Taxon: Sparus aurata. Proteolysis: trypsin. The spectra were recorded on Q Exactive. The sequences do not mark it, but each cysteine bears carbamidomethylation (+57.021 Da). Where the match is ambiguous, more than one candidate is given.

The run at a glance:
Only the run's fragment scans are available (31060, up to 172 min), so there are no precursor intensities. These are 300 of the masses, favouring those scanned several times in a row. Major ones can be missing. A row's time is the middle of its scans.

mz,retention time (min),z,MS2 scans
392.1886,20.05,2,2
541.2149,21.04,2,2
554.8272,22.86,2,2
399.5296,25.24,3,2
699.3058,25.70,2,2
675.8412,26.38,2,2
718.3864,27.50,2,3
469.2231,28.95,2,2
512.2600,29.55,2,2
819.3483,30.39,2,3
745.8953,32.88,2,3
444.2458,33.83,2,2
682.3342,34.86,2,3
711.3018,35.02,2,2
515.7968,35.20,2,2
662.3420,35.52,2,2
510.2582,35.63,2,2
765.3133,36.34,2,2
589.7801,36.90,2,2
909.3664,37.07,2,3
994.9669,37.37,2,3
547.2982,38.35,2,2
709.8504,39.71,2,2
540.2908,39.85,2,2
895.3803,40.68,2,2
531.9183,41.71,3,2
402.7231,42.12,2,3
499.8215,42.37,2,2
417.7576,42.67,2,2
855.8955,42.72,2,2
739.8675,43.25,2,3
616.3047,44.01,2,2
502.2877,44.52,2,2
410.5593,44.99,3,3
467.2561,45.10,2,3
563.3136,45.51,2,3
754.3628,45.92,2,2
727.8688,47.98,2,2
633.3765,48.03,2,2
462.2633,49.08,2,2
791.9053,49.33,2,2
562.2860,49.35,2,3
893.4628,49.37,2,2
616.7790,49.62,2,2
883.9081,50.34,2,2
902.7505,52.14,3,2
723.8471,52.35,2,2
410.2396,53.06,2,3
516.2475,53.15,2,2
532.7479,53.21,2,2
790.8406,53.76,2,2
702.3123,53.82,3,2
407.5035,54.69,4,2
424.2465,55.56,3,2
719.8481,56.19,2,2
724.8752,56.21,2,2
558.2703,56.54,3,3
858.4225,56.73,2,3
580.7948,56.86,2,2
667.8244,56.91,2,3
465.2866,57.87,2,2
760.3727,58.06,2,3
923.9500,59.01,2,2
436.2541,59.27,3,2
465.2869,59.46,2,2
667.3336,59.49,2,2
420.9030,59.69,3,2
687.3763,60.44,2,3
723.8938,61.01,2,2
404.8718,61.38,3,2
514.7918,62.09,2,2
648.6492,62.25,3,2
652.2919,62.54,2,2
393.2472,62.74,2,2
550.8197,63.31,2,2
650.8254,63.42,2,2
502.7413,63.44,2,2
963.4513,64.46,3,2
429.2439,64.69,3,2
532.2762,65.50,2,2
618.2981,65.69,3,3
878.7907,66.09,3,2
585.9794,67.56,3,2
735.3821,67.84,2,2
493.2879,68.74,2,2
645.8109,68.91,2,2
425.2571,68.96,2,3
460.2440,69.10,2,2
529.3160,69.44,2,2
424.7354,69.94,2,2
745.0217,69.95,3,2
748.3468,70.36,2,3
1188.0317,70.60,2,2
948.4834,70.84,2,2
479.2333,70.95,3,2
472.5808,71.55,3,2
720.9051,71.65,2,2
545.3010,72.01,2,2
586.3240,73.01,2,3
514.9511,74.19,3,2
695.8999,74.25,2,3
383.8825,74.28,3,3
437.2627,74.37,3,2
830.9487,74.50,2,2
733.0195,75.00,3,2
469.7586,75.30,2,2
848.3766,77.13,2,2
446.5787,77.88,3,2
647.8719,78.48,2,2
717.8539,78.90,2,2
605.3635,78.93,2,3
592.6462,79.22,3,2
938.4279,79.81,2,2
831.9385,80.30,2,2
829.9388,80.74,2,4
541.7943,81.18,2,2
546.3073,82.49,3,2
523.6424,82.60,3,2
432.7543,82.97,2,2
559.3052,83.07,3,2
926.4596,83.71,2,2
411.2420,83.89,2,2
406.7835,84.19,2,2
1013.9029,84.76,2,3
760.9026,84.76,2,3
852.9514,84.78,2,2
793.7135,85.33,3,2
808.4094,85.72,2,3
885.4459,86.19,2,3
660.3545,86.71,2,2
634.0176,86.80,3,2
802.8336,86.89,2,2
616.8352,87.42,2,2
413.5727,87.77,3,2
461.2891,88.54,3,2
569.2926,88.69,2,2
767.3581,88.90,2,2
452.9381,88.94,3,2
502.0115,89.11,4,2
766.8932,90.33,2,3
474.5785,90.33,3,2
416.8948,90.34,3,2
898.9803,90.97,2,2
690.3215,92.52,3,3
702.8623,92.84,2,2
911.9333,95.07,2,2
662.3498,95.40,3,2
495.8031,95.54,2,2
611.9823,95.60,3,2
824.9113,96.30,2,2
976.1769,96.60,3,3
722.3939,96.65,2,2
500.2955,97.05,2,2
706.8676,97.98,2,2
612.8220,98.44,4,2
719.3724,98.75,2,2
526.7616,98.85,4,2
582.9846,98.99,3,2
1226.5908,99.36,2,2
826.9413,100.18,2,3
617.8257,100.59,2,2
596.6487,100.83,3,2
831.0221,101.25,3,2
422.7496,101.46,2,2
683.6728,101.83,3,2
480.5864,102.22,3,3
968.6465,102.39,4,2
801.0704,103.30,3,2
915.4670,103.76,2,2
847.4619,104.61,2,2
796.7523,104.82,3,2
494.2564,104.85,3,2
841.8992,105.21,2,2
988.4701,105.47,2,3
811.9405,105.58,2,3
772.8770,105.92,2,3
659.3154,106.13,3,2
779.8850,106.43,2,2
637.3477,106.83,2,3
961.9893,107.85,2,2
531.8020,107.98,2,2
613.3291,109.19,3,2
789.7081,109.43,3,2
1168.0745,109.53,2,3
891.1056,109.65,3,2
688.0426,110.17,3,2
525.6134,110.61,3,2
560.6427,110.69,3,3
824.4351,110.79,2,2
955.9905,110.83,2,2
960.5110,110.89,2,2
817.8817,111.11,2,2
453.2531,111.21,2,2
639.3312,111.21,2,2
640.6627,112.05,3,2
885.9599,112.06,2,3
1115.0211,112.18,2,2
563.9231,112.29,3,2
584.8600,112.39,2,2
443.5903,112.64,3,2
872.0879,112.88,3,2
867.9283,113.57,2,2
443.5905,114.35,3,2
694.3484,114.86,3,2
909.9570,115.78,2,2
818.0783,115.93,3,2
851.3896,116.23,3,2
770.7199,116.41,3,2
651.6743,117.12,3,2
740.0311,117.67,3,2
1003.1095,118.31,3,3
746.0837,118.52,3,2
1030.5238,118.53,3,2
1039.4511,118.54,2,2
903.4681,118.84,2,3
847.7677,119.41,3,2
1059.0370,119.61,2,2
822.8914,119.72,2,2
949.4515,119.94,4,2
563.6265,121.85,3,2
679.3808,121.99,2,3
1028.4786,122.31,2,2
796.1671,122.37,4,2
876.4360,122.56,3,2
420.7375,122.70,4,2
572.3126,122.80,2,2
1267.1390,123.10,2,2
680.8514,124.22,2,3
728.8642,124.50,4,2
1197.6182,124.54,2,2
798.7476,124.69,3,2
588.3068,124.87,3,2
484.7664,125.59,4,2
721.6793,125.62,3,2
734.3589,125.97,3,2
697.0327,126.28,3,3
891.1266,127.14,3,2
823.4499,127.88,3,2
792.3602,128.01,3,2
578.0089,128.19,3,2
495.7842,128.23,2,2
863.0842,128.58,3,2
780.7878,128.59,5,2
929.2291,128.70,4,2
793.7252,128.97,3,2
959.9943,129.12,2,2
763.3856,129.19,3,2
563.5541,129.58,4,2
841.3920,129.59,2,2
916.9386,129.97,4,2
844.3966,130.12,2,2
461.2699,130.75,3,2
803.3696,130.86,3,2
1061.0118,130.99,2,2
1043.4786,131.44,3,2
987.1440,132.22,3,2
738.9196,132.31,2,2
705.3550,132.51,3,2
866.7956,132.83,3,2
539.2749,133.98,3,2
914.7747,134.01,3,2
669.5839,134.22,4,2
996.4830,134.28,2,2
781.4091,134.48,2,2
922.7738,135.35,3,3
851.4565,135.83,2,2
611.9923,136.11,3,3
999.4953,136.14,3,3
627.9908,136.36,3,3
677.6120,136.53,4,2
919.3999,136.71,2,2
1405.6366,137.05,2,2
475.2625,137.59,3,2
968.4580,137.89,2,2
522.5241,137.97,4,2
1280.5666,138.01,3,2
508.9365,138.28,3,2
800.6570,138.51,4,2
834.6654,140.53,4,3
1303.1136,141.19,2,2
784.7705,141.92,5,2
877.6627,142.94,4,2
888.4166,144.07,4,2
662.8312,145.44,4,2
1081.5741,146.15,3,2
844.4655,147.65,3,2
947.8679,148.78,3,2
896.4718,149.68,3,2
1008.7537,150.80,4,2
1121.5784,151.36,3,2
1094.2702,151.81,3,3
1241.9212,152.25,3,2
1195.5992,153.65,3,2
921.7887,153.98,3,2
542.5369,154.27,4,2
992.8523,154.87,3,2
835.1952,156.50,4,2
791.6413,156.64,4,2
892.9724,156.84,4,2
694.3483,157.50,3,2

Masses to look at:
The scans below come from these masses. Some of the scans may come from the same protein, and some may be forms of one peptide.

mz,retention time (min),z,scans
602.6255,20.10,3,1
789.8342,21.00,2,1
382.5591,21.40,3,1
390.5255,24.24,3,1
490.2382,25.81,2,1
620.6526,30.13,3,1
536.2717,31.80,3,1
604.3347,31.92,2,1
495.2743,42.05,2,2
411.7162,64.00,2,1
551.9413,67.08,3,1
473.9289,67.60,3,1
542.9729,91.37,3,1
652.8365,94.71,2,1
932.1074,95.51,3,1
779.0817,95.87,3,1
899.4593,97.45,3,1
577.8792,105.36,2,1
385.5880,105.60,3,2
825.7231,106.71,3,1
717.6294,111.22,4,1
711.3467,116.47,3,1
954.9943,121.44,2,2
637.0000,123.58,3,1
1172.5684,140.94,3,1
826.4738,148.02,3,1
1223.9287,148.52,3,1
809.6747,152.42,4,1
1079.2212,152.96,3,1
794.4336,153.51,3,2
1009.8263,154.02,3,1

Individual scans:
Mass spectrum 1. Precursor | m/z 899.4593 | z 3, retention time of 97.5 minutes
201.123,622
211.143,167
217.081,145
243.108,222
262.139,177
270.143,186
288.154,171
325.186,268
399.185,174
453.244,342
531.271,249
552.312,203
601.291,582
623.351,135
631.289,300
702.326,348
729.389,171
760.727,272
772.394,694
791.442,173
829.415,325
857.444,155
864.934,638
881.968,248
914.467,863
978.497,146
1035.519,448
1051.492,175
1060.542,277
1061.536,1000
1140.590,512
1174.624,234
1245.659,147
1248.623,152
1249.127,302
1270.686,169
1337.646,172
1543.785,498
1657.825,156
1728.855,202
Fragment assignments:
- 1061.536: y10
- 914.467: y9
- 772.394: y15^2
- 864.934: y17^2
- 201.123: b2
- 601.291: y5
- 1140.590: y22^2
- 1543.785: y15
- 1035.519: y20^2
- 453.244: int(PLNQ)
- 829.415: y16^2
- 1249.127: y24^2 13C
- 325.186: int(PLN)
- 531.271: y10^2
- 1174.624: y11
- 243.108: int(NQ)
- 552.312: int(PLNQV)
- 1728.855: y17
- 270.143: b3-18
- 399.185: b4-18
- 729.389: y6
- 288.154: b3
- 211.143: int(PL)
- 1657.825: y16
- 857.444: y8
- 1248.623: y24^2
- 1245.659: y12
- 978.497: y19^2
- 217.081: int(SE)
- 623.351: int(PLNQVA)
Interpretation: TVSEPLNQVANPNSAIFGGAKPREEA (confidence 0.99)

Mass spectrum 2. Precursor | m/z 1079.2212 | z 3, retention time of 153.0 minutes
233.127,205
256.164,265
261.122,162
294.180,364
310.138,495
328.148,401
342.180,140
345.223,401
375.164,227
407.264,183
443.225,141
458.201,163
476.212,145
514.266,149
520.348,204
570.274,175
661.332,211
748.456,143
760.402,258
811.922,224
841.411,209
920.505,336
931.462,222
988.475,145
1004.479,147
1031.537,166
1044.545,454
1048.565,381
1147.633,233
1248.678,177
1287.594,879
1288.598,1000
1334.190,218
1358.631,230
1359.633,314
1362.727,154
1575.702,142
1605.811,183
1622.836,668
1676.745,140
Fragment assignments:
- 1622.836: y14
- 310.138: int(PTE-18)
- 328.148: int(PTE)
- 1048.565: y9
- 294.180: y2
- 920.505: y8
- 1147.633: y10
- 375.164: int(PYN)
- 811.922: y14^2
- 661.332: int(PPFTAF)
- 520.348: y4
- 407.264: y3
- 1605.811: y14-17
- 1248.678: y11
- 570.274: b5
- 1031.537: y9-17
- 1362.727: y12
- 514.266: int(PPFTA)
- 476.212: int(PYNT)
- 748.456: y6
- 443.225: int(PPFT)
- 342.180: int(PPF)
Interpretation: ELPTEPPFTAFVGNLPYNTVQGDIDIIFK (confidence 0.90)

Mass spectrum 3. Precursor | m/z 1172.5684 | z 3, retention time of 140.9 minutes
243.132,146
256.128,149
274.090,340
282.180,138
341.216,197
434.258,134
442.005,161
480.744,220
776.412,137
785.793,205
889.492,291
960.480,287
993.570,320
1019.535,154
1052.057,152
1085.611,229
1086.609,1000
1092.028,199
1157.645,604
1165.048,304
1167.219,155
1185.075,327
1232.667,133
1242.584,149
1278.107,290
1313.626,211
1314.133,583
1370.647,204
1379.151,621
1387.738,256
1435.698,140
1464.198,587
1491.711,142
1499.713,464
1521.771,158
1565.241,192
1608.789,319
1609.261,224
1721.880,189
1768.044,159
Fragment assignments:
- 1379.151: y24^2
- 1464.198: y26^2
- 1314.133: y23^2 13C
- 1499.713: y27^2
- 1185.075: y20^2
- 1278.107: y22^2
- 960.480: y8
- 480.744: y8^2
- 1313.626: y23^2
- 1370.647: y24-17^2
- 1092.028: y18^2
- 341.216: int(LQV)
- 1565.241: y28^2
- 1242.584: y21^2
- 1435.698: y25^2
- 282.180: b3-18
Interpretation: VSLSMAGIMAADSVSHTLQVQQWDGEVRQESR (confidence 0.90)

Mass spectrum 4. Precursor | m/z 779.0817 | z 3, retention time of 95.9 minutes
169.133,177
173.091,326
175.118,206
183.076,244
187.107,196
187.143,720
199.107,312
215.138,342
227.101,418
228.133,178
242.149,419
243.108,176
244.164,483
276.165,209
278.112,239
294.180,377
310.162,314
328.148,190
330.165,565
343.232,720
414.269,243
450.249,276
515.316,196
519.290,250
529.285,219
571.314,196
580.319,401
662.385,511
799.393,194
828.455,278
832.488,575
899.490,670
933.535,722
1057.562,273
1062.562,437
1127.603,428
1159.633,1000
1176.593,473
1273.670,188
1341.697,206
Fragment assignments:
- 1159.633: y11
- 933.535: y9
- 343.232: y3
- 899.490: b9
- 832.488: y8
- 662.385: y6
- 1176.593: b11
- 1062.562: b10
- 227.101: int(PE)
- 580.319: y11^2
- 173.091: int(TA)
- 199.107: int(PE-28)
- 828.455: b8
- 450.249: b9^2
- 414.269: y4
- 278.112: int(YN)
- 571.314: y11-18^2
- 515.316: y5
- 328.148: int(PET)
- 228.133: int(NI)
- 243.108: int(GNA)
Interpretation: KVTTNIGNAYNPETGIFTAPVK (confidence 0.99)

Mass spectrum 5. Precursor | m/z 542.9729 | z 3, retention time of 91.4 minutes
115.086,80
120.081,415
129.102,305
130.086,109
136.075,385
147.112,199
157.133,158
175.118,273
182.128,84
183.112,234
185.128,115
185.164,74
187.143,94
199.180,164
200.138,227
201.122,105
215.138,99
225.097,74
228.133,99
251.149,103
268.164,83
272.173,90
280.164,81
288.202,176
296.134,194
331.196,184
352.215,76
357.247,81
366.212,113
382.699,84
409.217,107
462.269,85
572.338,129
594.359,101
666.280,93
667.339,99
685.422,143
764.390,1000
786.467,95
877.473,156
Fragment assignments:
- 764.390: y6
- 136.075: imm Y
- 175.118: y1
- 200.138: a2
- 296.134: int(ASH)
- 288.202: y2
- 157.133: int(IA-28)
- 877.473: y7
- 185.128: int(IA)
- 366.212: b7-18^2
- 409.217: int(IASH)
- 251.149: int(HL)
- 594.359: b6-18
- 228.133: b2
- 667.339: y5
- 382.699: y6^2
- 225.097: int(SH)
Interpretation: QVLIASHLPSYELR isolated at M+1 (confidence 0.90)

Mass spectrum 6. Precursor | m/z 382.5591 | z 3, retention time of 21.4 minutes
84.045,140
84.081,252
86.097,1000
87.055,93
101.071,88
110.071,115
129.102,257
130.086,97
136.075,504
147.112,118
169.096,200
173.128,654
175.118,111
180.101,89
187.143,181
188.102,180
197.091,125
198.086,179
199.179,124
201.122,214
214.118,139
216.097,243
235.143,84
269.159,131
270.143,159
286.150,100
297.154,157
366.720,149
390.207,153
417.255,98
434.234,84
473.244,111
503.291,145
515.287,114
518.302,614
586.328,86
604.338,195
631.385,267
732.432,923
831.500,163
Fragment assignments:
- 86.097: imm L/I
- 732.432: y6
- 173.128: int(TV-28)
- 518.302: y4
- 631.385: y5
- 129.102: y1-18
- 84.081: imm K-17
- 216.097: int(NT)
- 201.122: int(TV)
- 188.102: int(NT-28)
- 198.086: int(NT-18)
- 831.500: y7
- 297.154: b3-18
- 366.720: y6^2
- 214.118: b2
- 197.091: b2-17
- 147.112: y1
- 417.255: y3
- 130.086: y1-17
- 87.055: imm N
Interpretation: VNTVTITNRK (confidence 0.99)

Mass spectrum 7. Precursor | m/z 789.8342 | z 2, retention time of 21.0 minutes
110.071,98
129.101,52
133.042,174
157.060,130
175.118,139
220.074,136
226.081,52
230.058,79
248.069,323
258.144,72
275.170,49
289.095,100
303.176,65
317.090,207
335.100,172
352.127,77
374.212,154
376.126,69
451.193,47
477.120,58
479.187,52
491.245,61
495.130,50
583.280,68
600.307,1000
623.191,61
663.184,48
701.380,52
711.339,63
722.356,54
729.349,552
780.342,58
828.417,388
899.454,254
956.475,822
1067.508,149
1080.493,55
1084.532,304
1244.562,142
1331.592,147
Fragment assignments:
- 600.307: y5
- 956.475: y9
- 729.349: y6
- 828.417: y7
- 248.069: b2
- 1084.532: y10
- 899.454: y8
- 317.090: b3-18
- 133.042: a1
- 335.100: b3
- 374.212: y3
- 1067.508: y10-17
- 1331.592: y12
- 1244.562: y11
- 175.118: y1
- 220.074: a2
- 289.095: int(CQ)
- 230.058: b2-18
- 376.126: int(SCQ)
- 583.280: y5-17
- 303.176: y2
- 711.339: y6-18
- 623.191: b5
- 477.120: b4-18
- 495.130: b4
- 663.184: b6-17
Interpretation: CSSCQGAVEPEAQR (confidence 0.99)

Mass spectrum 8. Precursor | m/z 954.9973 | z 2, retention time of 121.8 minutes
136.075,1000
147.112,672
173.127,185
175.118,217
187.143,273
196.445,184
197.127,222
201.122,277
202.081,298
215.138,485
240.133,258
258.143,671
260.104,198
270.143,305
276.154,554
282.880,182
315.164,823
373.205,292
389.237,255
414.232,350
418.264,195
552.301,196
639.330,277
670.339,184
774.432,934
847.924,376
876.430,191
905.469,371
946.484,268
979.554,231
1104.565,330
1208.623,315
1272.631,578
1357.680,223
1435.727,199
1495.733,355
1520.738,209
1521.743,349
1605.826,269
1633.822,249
Fragment assignments:
- 136.075: imm Y
- 147.112: y1
- 258.143: y2-18
- 276.154: y2
- 215.138: b2
- 847.924: y14^2
- 1521.743: b13 13C
- 1208.623: y10
- 639.330: y5
- 187.143: a2
- 1605.826: a14
- 946.484: p-17^2
- 389.237: y3
- 1633.822: b14
- 979.554: y8
- 1357.680: b12
- 197.127: b2-18
- 1520.738: b13
- 260.104: int(MQ)
- 552.301: y4
- 670.339: b12-18^2
Interpretation: ITMQNLNDRLASYLEK (confidence 0.99)

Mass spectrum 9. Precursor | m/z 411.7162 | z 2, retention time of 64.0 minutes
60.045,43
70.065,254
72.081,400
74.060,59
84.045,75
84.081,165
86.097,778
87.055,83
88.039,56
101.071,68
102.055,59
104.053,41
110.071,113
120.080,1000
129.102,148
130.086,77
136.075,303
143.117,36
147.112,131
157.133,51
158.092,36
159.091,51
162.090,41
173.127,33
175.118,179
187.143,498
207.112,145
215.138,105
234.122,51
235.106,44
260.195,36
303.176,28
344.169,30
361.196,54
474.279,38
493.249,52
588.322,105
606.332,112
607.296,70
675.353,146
Fragment assignments:
- 120.080: imm F
- 175.118: y1
- 207.112: a2
- 588.322: y5
- 84.045: imm E-18
- 102.055: imm E
- 235.106: b2
- 60.045: a1
- 158.092: y1-17
- 303.176: y3
Interpretation: SFREAGR (confidence 0.85)

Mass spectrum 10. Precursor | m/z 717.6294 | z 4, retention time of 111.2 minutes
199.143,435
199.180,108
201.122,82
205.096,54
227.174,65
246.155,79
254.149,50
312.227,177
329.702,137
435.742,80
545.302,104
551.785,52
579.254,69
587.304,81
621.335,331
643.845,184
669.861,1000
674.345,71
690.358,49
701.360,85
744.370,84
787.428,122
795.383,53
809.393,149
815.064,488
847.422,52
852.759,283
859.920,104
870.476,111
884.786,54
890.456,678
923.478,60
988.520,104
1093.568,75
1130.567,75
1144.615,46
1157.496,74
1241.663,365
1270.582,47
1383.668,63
Fragment assignments:
- 890.456: y23^3
- 815.064: y21^3
- 199.143: b2
- 852.759: y22^3
- 643.845: y11^2
- 312.227: b3
- 809.393: y14^2
- 329.702: y5^2
- 870.476: y7
- 199.180: int(IL-28)
- 859.920: y15^2
- 701.360: y12^2
- 744.370: y19^3
- 201.122: int(VT)
- 587.304: y10^2
- 435.742: y7^2
- 227.174: int(IL)
- 923.478: y24^3
- 551.785: y9^2
Interpretation: VVILPDRQEVTSEDLATMPDVVRER (confidence 0.99)

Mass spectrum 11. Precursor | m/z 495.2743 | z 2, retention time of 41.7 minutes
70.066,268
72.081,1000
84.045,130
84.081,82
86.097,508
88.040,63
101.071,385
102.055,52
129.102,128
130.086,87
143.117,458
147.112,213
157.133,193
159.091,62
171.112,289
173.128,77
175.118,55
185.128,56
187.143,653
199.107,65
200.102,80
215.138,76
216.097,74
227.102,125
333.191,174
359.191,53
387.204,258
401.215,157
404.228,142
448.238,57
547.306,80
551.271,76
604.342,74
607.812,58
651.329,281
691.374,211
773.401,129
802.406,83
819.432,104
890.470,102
Fragment assignments:
- 72.081: imm V
- 86.097: imm L/I
- 143.117: a2
- 101.071: imm Q
- 171.112: b2
- 387.204: y3-17
- 147.112: y1
- 691.374: y6
- 157.133: int(LA-28)
- 333.191: y2
- 401.215: y7-18^2
- 404.228: y3
- 84.045: imm Q-17
- 129.102: y1-18
- 819.432: y7
- 890.470: y8
- 130.086: y1-17
- 802.406: y7-17
- 84.081: imm K-17
- 200.102: int(AQ)
- 216.097: int(QS)
- 604.342: y5
- 159.091: imm W
- 185.128: int(LA)
- 359.191: int(SSLA)
Interpretation: VAQSSLAWK (confidence 0.99)

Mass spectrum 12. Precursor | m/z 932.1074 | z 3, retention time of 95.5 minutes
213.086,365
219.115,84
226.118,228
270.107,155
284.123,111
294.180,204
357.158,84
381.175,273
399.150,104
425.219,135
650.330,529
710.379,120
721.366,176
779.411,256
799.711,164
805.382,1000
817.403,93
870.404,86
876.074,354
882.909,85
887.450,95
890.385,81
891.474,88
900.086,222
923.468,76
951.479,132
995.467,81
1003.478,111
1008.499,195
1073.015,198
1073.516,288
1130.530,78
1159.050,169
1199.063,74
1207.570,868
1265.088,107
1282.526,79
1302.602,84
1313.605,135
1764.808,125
Fragment assignments:
- 1207.570: y23^2
- 650.330: y5
- 213.086: int(PD)
- 876.074: y25^3
- 381.175: b4
- 779.411: y14^2
- 226.118: int(PQ)
- 294.180: y2
- 1008.499: y19^2
- 721.366: y6
- 1159.050: y22^2
- 270.107: int(DPG)
- 425.219: y3
- 1313.605: y25^2
- 951.479: y18^2
- 284.123: int(APD)
- 1265.088: y24^2
- 399.150: int(PGDE)
- 887.450: y16^2
- 891.474: y8
- 357.158: int(PQM)
- 1130.530: y21^2
- 1199.063: y23-17^2
Interpretation: PAPDPGDENGASEPRGDQIGIAPQMFK (confidence 0.99)

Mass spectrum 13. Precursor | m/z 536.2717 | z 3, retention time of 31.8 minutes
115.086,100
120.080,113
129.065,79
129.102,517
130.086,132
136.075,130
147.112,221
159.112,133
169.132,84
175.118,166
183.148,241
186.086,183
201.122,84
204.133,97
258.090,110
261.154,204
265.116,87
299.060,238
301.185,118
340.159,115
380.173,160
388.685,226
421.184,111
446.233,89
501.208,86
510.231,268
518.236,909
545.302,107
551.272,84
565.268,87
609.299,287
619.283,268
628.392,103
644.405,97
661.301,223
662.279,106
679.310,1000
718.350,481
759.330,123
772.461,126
Fragment assignments:
- 679.310: b6
- 518.236: y4
- 129.102: y1-18
- 718.350: y6
- 619.283: y5
- 388.685: b7^2
- 661.301: b6-18
- 147.112: y1
- 261.154: y2
- 186.086: int(GQ)
- 380.173: b7-17^2
- 130.086: y1-17
- 759.330: b7-17
- 340.159: b6^2
- 421.184: y3
- 258.090: int(PC)
- 662.279: b6-17
- 565.268: b5
- 501.208: y4-17
- 201.122: int(VT)
Interpretation: ELHGQNPIVTPCNK (confidence 0.99)

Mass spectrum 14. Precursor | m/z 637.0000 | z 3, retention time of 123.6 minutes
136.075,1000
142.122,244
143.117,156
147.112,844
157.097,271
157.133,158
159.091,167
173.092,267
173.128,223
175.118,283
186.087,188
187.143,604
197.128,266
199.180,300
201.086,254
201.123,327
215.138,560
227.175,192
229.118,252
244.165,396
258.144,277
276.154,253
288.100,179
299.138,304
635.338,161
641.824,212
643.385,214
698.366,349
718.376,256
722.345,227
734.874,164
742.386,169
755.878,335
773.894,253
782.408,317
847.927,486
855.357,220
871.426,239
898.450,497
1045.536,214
The same neutral mass as scan 8, in a different charge state, but 2 min later. Shared peaks include that scan's b2, y1, y2 and y14^2.
Fragment assignments:
- 136.075: imm Y
- 147.112: y1
- 187.143: a2
- 215.138: b2
- 898.450: y15^2
- 847.927: y14^2
- 782.408: y13^2
- 258.144: y2-18
- 197.128: b2-18
- 718.376: y12^2
- 773.894: y13-17^2
- 276.154: y2
Interpretation: ITMQNLNDRLASYLEK (confidence 0.90)

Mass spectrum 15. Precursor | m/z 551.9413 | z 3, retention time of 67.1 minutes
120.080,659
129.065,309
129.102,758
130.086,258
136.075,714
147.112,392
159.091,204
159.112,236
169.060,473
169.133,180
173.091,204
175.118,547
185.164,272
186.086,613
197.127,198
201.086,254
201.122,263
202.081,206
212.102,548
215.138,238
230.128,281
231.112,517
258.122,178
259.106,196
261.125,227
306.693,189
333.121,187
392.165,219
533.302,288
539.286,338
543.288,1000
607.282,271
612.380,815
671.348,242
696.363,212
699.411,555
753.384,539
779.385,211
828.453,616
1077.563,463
Fragment assignments:
- 129.102: y1-18
- 136.075: imm Y
- 186.086: b2
- 753.384: y7
- 169.060: b2-17
- 1077.563: y10
- 147.112: y1
- 539.286: y10^2
- 533.302: y5
- 230.128: y4-17^2
- 130.086: y1-17
- 392.165: int(M[Oxidation]LM)
- 696.363: y6
- 333.121: b3
Interpretation: GQM[Oxidation]LMPNIGYGSNKK (confidence 0.90); GQMLM[Oxidation]PNIGYGSNKK (confidence 0.05)

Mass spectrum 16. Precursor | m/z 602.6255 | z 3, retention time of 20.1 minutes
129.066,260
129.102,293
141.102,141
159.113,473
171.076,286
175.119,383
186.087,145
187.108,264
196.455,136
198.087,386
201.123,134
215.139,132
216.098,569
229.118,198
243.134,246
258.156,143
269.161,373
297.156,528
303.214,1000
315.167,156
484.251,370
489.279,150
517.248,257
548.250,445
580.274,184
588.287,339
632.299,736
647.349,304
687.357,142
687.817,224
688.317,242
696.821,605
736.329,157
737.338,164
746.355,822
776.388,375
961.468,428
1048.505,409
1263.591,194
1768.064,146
Fragment assignments:
- 303.214: y2
- 746.355: y14^2
- 632.299: y12^2
- 696.821: y13^2
- 216.098: b3
- 297.156: b4-18
- 159.113: int(SV-28)
- 961.468: y9
- 1048.505: y10
- 198.087: b3-18
- 175.119: y1
- 776.388: y7
- 647.349: y6
- 187.108: int(SV)
- 129.066: b2
- 688.317: y13-18^2 13C
- 687.817: y13-18^2
- 229.118: int(VE)
- 1263.591: y12
- 580.274: y11-17^2
- 315.167: b4
- 489.279: y4
- 186.087: int(GQ)
- 201.123: int(VE-28)
Interpretation: GASVVESQSGQESAADKR (confidence 0.99)

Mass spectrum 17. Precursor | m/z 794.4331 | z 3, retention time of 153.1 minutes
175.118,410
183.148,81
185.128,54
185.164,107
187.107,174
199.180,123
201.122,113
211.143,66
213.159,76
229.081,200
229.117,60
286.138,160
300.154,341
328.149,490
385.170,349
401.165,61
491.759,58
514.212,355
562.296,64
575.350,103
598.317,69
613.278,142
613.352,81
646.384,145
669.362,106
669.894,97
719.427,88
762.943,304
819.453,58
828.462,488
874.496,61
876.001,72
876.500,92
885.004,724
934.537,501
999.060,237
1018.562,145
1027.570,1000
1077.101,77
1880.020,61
Fragment assignments:
- 1027.570: y19^2
- 885.004: y16^2
- 934.537: y17^2
- 328.149: b3
- 828.462: y15^2
- 175.118: y1
- 514.212: b5
- 385.170: b4
- 300.154: a3
- 762.943: y14^2
- 999.060: y18^2
- 229.081: b2
- 187.107: int(SV)
- 286.138: int(VGE)
- 1018.562: y19-18^2
- 613.278: b6
- 201.122: int(LS)
- 185.164: int(VL-28)
- 669.362: y6
- 669.894: y12^2
- 876.500: y16-18^2 13C
- 719.427: y13^2
- 613.352: y11^2
- 1077.101: y20^2
- 213.159: int(VL)
- 876.001: y16-18^2
- 401.165: int(DVGE)
- 229.117: int(EV)
- 819.453: y15-18^2
Interpretation: [Acetyl]-ADVGEVLMSVLSTIRVPKPGDR (confidence 0.99)

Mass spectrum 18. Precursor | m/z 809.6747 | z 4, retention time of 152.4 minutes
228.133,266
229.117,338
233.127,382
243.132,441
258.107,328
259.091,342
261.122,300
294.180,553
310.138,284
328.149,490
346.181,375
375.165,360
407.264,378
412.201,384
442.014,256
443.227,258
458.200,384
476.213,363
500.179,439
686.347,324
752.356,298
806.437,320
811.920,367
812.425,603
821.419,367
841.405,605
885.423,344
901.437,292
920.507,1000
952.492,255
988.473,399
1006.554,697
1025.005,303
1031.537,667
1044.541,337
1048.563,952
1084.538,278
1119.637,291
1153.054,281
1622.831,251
Same neutral mass as scan 2, in a different charge state. The peaks in common include scan 2's y2, y3, y8, y9, y14 and y14^2.
Fragment assignments:
- 920.507: y8
- 1048.563: y9
- 1031.537: y9-17
- 812.425: y14^2 13C
- 294.180: y2
- 328.149: int(PTE)
- 243.132: b2
- 407.264: y3
- 811.920: y14^2
- 476.213: int(PYNT)
- 375.165: int(PYN)
- 310.138: int(PTE-18)
- 443.227: int(PPFT)
- 1622.831: y14
Interpretation: ELPTEPPFTAFVGNLPYNTVQGDIDIIFK (confidence 0.60)

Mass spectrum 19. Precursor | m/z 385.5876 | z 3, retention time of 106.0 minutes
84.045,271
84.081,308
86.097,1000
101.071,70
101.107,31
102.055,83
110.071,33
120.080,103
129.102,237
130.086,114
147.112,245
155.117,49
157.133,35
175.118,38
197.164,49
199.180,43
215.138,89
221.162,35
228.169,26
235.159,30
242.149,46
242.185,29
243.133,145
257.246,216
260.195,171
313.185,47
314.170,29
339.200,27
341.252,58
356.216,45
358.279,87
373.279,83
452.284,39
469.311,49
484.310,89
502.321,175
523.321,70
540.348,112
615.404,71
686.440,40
Fragment assignments:
- 86.097: imm L/I
- 84.081: imm K-17
- 84.045: imm E-18
- 147.112: y1
- 129.102: y1-18
- 502.321: y4
- 260.195: y2
- 243.133: int(LE)
- 130.086: y1-17
- 540.348: b5
- 215.138: int(LE-28)
- 484.310: y4-18
- 102.055: imm E
- 373.279: y3
- 615.404: y5
- 101.071: imm Q
- 523.321: b5-17
- 341.252: b3
- 469.311: b4
- 313.185: int(LQA)
- 242.149: int(LQ)
- 356.216: int(LEL)
- 686.440: y6
- 452.284: b4-17
- 101.107: a1
- 235.159: b4^2
- 314.170: int(ALE)
- 242.185: y2-18
- 228.169: b2
Interpretation: KVLQALELLK (confidence 0.99)

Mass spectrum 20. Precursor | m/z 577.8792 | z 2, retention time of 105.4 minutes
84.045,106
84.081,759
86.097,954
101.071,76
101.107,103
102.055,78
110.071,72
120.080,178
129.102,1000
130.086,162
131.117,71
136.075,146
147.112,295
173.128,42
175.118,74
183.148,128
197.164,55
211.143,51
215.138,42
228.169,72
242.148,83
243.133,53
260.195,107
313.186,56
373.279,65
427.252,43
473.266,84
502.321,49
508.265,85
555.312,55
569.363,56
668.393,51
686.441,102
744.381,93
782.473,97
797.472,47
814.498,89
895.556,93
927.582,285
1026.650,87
The same neutral mass as scan 19, in a different charge state. Recurring here: that scan's b2, y1, y2, y3, y4 and y6.
Fragment assignments:
- 129.102: y1-18
- 86.097: imm L/I
- 84.081: imm K-17
- 147.112: y1
- 927.582: y8
- 130.086: y1-17
- 260.195: y2
- 84.045: imm E-18
- 101.107: a1
- 686.441: y6
- 782.473: b7
- 895.556: b8
- 814.498: y7
- 1026.650: y9
- 242.148: int(LQ)
- 102.055: imm E
- 101.071: imm Q
- 228.169: b2
- 373.279: y3
- 569.363: p-17^2
- 313.186: int(LQA)
- 243.133: int(LE)
- 211.143: b2-17
- 502.321: y4
- 797.472: y7-17
- 427.252: int(ALEL)
- 215.138: int(LE-28)
Interpretation: KVLQALELLK (confidence 0.99)

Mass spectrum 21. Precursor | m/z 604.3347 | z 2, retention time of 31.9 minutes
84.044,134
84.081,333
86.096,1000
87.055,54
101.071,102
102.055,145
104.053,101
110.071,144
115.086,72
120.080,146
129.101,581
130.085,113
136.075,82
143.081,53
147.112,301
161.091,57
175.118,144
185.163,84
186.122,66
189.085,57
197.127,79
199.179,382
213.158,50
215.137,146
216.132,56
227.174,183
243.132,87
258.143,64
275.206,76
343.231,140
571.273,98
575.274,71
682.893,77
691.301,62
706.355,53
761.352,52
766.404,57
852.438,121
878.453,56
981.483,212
Fragment assignments:
- 86.096: imm L/I
- 129.101: y1-18
- 199.179: a2
- 84.081: imm K-17
- 147.112: y1
- 981.483: y8
- 227.174: b2
- 215.137: int(LE-28)
- 102.055: imm E
- 84.044: imm E-18
- 852.438: y7
- 130.085: y1-17
- 243.132: int(LE)
- 136.075: imm Y
- 275.206: y2
- 258.143: int(EK)
Interpretation: LLEGEVYEKK (confidence 0.90)

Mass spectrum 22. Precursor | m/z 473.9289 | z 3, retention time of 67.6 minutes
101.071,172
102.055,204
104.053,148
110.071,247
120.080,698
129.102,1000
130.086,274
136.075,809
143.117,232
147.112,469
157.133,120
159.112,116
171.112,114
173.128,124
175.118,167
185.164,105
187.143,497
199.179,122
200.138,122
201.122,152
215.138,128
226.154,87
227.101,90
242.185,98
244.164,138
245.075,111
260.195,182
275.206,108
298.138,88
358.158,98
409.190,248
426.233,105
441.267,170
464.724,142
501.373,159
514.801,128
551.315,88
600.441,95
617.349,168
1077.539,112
Fragment assignments:
- 129.102: y1-18
- 136.075: imm Y
- 187.143: y3^2
- 147.112: y1
- 130.086: y1-17
- 102.055: imm E
- 260.195: y2
- 101.071: imm Q
- 185.164: a2
- 242.185: y2-18
Interpretation: LVQTEYSPELLK (confidence 0.90)

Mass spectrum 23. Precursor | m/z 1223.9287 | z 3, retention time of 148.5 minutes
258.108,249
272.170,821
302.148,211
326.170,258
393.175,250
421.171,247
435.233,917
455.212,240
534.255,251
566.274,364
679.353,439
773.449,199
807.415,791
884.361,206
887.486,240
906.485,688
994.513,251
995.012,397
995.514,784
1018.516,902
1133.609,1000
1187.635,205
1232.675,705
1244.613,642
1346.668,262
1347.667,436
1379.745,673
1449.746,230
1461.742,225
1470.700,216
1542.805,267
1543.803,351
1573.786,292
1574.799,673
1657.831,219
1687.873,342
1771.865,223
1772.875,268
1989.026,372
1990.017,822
Fragment assignments:
- 1133.609: y9
- 435.233: y3
- 1018.516: b9
- 272.170: y2
- 807.415: y6
- 1232.675: y10
- 906.485: y7
- 1379.745: y11
- 1244.613: b11
- 679.353: y5
- 566.274: y4
- 1543.803: y12 13C
- 1772.875: y14 13C
- 1542.805: y12
- 326.170: int(PEV)
- 534.255: b5
- 393.175: a4
- 258.108: b3
- 421.171: b4
- 455.212: int(EPEV)
- 1771.865: y14
- 1657.831: y13
- 1470.700: b13
Interpretation: AADYIQDKLPEPEVEAENDYFVNLVQLMYPR (confidence 0.99)

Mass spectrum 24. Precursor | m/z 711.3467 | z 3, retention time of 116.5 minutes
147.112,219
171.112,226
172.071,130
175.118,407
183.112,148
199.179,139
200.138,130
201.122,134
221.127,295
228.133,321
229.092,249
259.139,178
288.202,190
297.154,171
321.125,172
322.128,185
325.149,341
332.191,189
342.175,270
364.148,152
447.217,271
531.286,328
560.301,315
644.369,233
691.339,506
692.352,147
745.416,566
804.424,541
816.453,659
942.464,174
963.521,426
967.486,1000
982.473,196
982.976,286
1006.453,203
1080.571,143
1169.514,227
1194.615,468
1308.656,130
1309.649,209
Fragment assignments:
- 816.453: y7
- 745.416: y6
- 963.521: y8
- 175.118: y1
- 531.286: y4
- 228.133: a3
- 982.976: y17^2 13C
- 644.369: y5
- 1169.514: b11
- 1006.453: b10
- 982.473: y17^2
- 288.202: y2
Interpretation: APSAGRDYTSYFATINELR (confidence 0.90)

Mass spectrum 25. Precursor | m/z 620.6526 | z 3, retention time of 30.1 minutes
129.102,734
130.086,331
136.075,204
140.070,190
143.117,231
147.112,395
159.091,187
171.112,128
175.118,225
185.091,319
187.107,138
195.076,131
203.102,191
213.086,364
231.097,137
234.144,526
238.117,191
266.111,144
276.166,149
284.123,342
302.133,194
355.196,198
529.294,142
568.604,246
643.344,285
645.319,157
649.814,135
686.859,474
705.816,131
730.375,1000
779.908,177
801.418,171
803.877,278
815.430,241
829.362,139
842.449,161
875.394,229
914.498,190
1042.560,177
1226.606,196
Fragment assignments:
- 730.375: y14^2
- 129.102: y1-18
- 234.144: y2
- 686.859: y13^2
- 147.112: y1
- 213.086: b2-18
- 284.123: b3-18
- 130.086: y1-17
- 643.344: y12^2
- 815.430: y16^2
- 143.117: int(AV-28)
- 302.133: b3
- 203.102: a2
- 914.498: y8
- 1042.560: y9
- 779.908: y15^2
- 801.418: y7
- 645.319: y6
- 187.107: int(VS)
- 231.097: b2
- 171.112: int(AV)
Interpretation: ETAVSSGSVQIRPAQDSK (confidence 0.99)

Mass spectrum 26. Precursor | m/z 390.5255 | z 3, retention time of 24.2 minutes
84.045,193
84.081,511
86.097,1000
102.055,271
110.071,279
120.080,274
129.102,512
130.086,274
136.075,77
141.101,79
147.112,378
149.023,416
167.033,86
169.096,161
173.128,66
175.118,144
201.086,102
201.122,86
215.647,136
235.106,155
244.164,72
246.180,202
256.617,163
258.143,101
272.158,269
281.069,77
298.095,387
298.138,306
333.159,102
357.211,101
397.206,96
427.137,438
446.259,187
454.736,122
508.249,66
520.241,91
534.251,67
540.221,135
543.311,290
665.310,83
Fragment assignments:
- 86.097: imm L/I
- 129.102: y1-18
- 84.081: imm K-17
- 427.137: b3
- 298.095: b2
- 147.112: y1
- 298.138: int(PAE)
- 543.311: y5
- 110.071: imm H
- 130.086: y1-17
- 102.055: imm E
- 272.158: y5^2
- 246.180: y2
- 84.045: imm E-18
- 446.259: y4
- 169.096: int(PA)
- 540.221: b4
- 201.086: int(AE)
- 357.211: y3-18
- 397.206: int(PAEV)
- 201.122: int(LS)
- 141.101: int(PA-28)
- 173.128: int(LS-28)
Interpretation: CHELSPAEVK (confidence 0.99)

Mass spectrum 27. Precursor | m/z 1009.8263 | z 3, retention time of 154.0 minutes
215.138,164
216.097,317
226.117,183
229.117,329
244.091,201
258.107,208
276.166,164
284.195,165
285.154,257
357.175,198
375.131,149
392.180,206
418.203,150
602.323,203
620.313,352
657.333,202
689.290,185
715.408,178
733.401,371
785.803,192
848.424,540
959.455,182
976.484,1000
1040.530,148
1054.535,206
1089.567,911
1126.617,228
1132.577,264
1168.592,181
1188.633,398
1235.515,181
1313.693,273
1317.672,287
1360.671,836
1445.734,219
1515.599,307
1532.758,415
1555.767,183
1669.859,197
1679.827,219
Fragment assignments:
- 976.484: y8
- 1089.567: y9
- 848.424: y7
- 1532.758: y13
- 1188.633: y10
- 733.401: y6
- 620.313: y5
- 229.117: int(EV)
- 216.097: a2
- 1317.672: y11
- 1679.827: y14
- 1445.734: y12
- 258.107: int(EQ)
- 244.091: b2
- 357.175: int(QEV)
- 689.290: b6
- 959.455: y8-17
- 1235.515: b11
- 215.138: int(LT)
- 375.131: b3
Interpretation: QDMSQVTSTEQLFSQEVIQDLTNMVR (confidence 0.90)

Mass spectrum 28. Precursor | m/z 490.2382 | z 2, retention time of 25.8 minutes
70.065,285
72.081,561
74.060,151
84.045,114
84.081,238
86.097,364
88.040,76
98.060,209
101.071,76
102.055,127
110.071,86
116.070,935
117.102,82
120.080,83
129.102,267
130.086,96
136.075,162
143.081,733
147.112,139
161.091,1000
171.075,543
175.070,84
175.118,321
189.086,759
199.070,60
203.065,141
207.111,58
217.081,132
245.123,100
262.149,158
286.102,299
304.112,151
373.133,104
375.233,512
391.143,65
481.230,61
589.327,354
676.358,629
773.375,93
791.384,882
Fragment assignments:
- 161.091: a2
- 791.384: y7
- 189.086: b2
- 676.358: y6
- 72.081: imm V
- 171.075: b2-18
- 375.233: y3
- 86.097: imm L/I
- 589.327: y5
- 175.118: y1
- 286.102: b3-18
- 262.149: y2
- 74.060: imm T
- 304.112: b3
- 203.065: int(DS)
- 217.081: int(TD)
- 373.133: b4-18
- 245.123: y2-17
- 773.375: y7-18
- 175.070: int(DS-28)
- 88.040: imm D
- 391.143: b4
- 481.230: p-18^2
- 199.070: int(TD-18)
Interpretation: STDSVDLSR (confidence 0.99)

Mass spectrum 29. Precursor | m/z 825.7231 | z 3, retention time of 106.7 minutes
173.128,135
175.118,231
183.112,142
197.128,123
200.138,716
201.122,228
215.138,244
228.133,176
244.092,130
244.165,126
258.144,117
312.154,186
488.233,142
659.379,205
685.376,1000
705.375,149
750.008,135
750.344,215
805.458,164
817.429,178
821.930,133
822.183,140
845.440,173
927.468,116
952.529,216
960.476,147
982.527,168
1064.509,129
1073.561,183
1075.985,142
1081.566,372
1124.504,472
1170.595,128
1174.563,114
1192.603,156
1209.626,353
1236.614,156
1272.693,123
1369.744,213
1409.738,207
Fragment assignments:
- 200.138: a2
- 1124.504: y20^2
- 175.118: y1
- 750.344: y20^3 13C
- 659.379: y6
- 1073.561: y10
- 228.133: b2
- 845.440: y8
- 1236.614: y11
- 960.476: y9
- 1075.985: y19^2
- 750.008: y20^3
- 244.092: int(ADG)
Interpretation: NIPGETMTEEHYLDADGNLISR (confidence 0.90)

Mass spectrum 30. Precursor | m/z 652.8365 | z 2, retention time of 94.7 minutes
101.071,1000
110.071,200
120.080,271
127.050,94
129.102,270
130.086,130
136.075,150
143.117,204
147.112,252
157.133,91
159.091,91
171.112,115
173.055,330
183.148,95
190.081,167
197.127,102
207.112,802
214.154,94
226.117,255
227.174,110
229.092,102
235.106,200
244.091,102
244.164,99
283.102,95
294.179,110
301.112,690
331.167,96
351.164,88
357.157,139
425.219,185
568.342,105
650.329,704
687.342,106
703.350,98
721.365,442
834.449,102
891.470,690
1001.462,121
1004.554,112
Relative to scan 12, this peptide measures about 1489.64 Da lighter. The peaks in common include scan 12's y2, y3, y5, y6 and y8.
Fragment assignments:
- 101.071: imm Q
- 650.329: y5
- 891.470: y8
- 301.112: b3
- 721.365: y6
- 173.055: b2
- 120.080: imm F
- 129.102: y1-18
- 226.117: int(PQ)
- 147.112: y1
- 143.117: int(IG-28)
- 425.219: y3
- 357.157: int(PQM)
- 130.086: y1-17
- 171.112: int(IG)
- 1004.554: y9
- 294.179: y2
- 244.091: int(DQ)
- 834.449: y7
- 283.102: b3-18
Interpretation: GDQIGIAPQMFK (confidence 0.99)

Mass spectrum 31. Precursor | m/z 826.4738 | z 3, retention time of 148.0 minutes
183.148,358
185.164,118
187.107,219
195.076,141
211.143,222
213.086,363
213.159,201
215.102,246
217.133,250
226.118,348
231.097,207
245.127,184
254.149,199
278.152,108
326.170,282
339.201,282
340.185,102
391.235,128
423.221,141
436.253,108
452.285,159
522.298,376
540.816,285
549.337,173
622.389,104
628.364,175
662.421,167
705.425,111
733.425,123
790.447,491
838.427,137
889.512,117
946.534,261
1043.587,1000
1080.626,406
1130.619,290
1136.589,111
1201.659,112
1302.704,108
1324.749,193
Fragment assignments:
- 1043.587: y11
- 790.447: y8
- 522.298: y11^2
- 213.086: b2-18
- 183.148: int(LP-28)
- 226.118: int(PQ)
- 1130.619: y12
- 339.201: int(LPQ)
- 326.170: b3-18
- 946.534: y10
- 211.143: int(LP)
- 231.097: b2
- 254.149: int(PGV)
- 549.337: int(PLPQI)
- 662.421: int(PLPQIL)
- 452.285: int(LPQI)
- 423.221: b4-18
- 391.235: y3
- 733.425: y7
- 889.512: y9
- 1201.659: y13
- 278.152: y2
- 1302.704: y14
- 436.253: y9-18^2
- 622.389: int(PQILGL)
Interpretation: ETLPLPQILGLTASPGVGGATILMK (confidence 0.90)

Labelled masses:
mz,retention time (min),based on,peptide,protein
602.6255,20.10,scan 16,GASVVESQSGQESAADKR,ppp1r9ala
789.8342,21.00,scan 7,CSSCQGAVEPEAQR,TES
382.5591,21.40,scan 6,VNTVTITNRK,F5/8 type C domain-containing protein (A0A671TNG7)
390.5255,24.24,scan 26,CHELSPAEVK,TES
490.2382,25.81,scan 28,STDSVDLSR,Keratin 99 (A0A671TU92) (or a close relative)
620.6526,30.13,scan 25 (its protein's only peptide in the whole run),ETAVSSGSVQIRPAQDSK,C2 NT-type domain-containing protein (A0A671VKF8) (rests on one peptide)
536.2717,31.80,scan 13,ELHGQNPIVTPCNK,CPSF6
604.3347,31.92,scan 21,LLEGEVYEKK,Keratin 99 (A0A671TU92) (or a close relative)
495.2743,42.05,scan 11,VAQSSLAWK,a variant or close relative of F5/8 type C domain-containing protein (A0A671TNG7)
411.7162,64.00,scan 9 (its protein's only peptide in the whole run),SFREAGR,cd248 (rests on one peptide)
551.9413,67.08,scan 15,GQM[Oxidation]LMPNIGYGSNKK (site uncertain),rpl32
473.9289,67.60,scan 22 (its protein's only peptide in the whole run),LVQTEYSPELLK,pias4a (rests on one peptide)
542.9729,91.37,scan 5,QVLIASHLPSYELR isolated at M+1,ACACA
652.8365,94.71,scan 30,GDQIGIAPQMFK,USP5
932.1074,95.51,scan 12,PAPDPGDENGASEPRGDQIGIAPQMFK,USP5
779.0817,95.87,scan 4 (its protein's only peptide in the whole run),KVTTNIGNAYNPETGIFTAPVK,C1q domain-containing protein (A0A671TWC6) (rests on one peptide)
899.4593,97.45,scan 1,TVSEPLNQVANPNSAIFGGAKPREEA,EIF4H
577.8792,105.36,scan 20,KVLQALELLK,rps19
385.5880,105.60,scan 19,KVLQALELLK,rps19
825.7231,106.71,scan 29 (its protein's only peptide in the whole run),NIPGETMTEEHYLDADGNLISR,ANK3 (rests on one peptide)
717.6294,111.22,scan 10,VVILPDRQEVTSEDLATMPDVVRER,USP5
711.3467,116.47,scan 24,APSAGRDYTSYFATINELR,Keratin 99 (A0A671TU92) (or a close relative)
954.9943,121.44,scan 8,ITMQNLNDRLASYLEK,Keratin 99 (A0A671TU92) (or a close relative)
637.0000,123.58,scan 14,ITMQNLNDRLASYLEK,Keratin 99 (A0A671TU92) (or a close relative)
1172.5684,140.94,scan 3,VSLSMAGIMAADSVSHTLQVQQWDGEVRQESR,USP5
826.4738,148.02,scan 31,ETLPLPQILGLTASPGVGGATILMK,IFIH1
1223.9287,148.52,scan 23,AADYIQDKLPEPEVEAENDYFVNLVQLMYPR,IFIH1
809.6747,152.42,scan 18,ELPTEPPFTAFVGNLPYNTVQGDIDIIFK (uncertain),"EIF4H, if the peptide is right"
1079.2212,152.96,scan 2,ELPTEPPFTAFVGNLPYNTVQGDIDIIFK,EIF4H
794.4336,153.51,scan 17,[Acetyl]-ADVGEVLMSVLSTIRVPKPGDR,USP5
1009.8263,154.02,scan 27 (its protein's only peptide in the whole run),QDMSQVTSTEQLFSQEVIQDLTNMVR,AGO4 (rests on one peptide)

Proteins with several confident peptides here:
- Scans 1 and 2: 2 peptides of Eukaryotic translation initiation factor 4H (EIF4H, A0A671TVN6). These scans cover residues 38-66 and 247-272 of its 272 residues. Scan 18 may belong here too.
- Scans 3, 10, 12, 17 and 30: 5 peptides of Ubiquitin carboxyl-terminal hydrolase (USP5, A0A671YFJ7). These scans cover residues 2-23, 119-175 and 389-415 of its 847 residues.
- Scans 6 and 11: 2 peptides of F5/8 type C domain-containing protein (A0A671TNG7) or of its close relatives.
- Scans 7 and 26: 2 peptides of Testin (TES, A0A671V1X9). These scans cover residues 240-249 and 626-639 of its 687 residues.
- Scans 8, 14, 21, 24 and 28: 4 peptides of Keratin 99 (LOC115581206, A0A671TU92). These scans cover residues 169-184, 207-225, 326-334 and 470-479 of its 524 residues.
- Scans 23 and 31: 2 peptides of RNA helicase (IFIH1, A0A671Y2L6). These scans cover residues 90-120 and 451-475 of its 979 residues.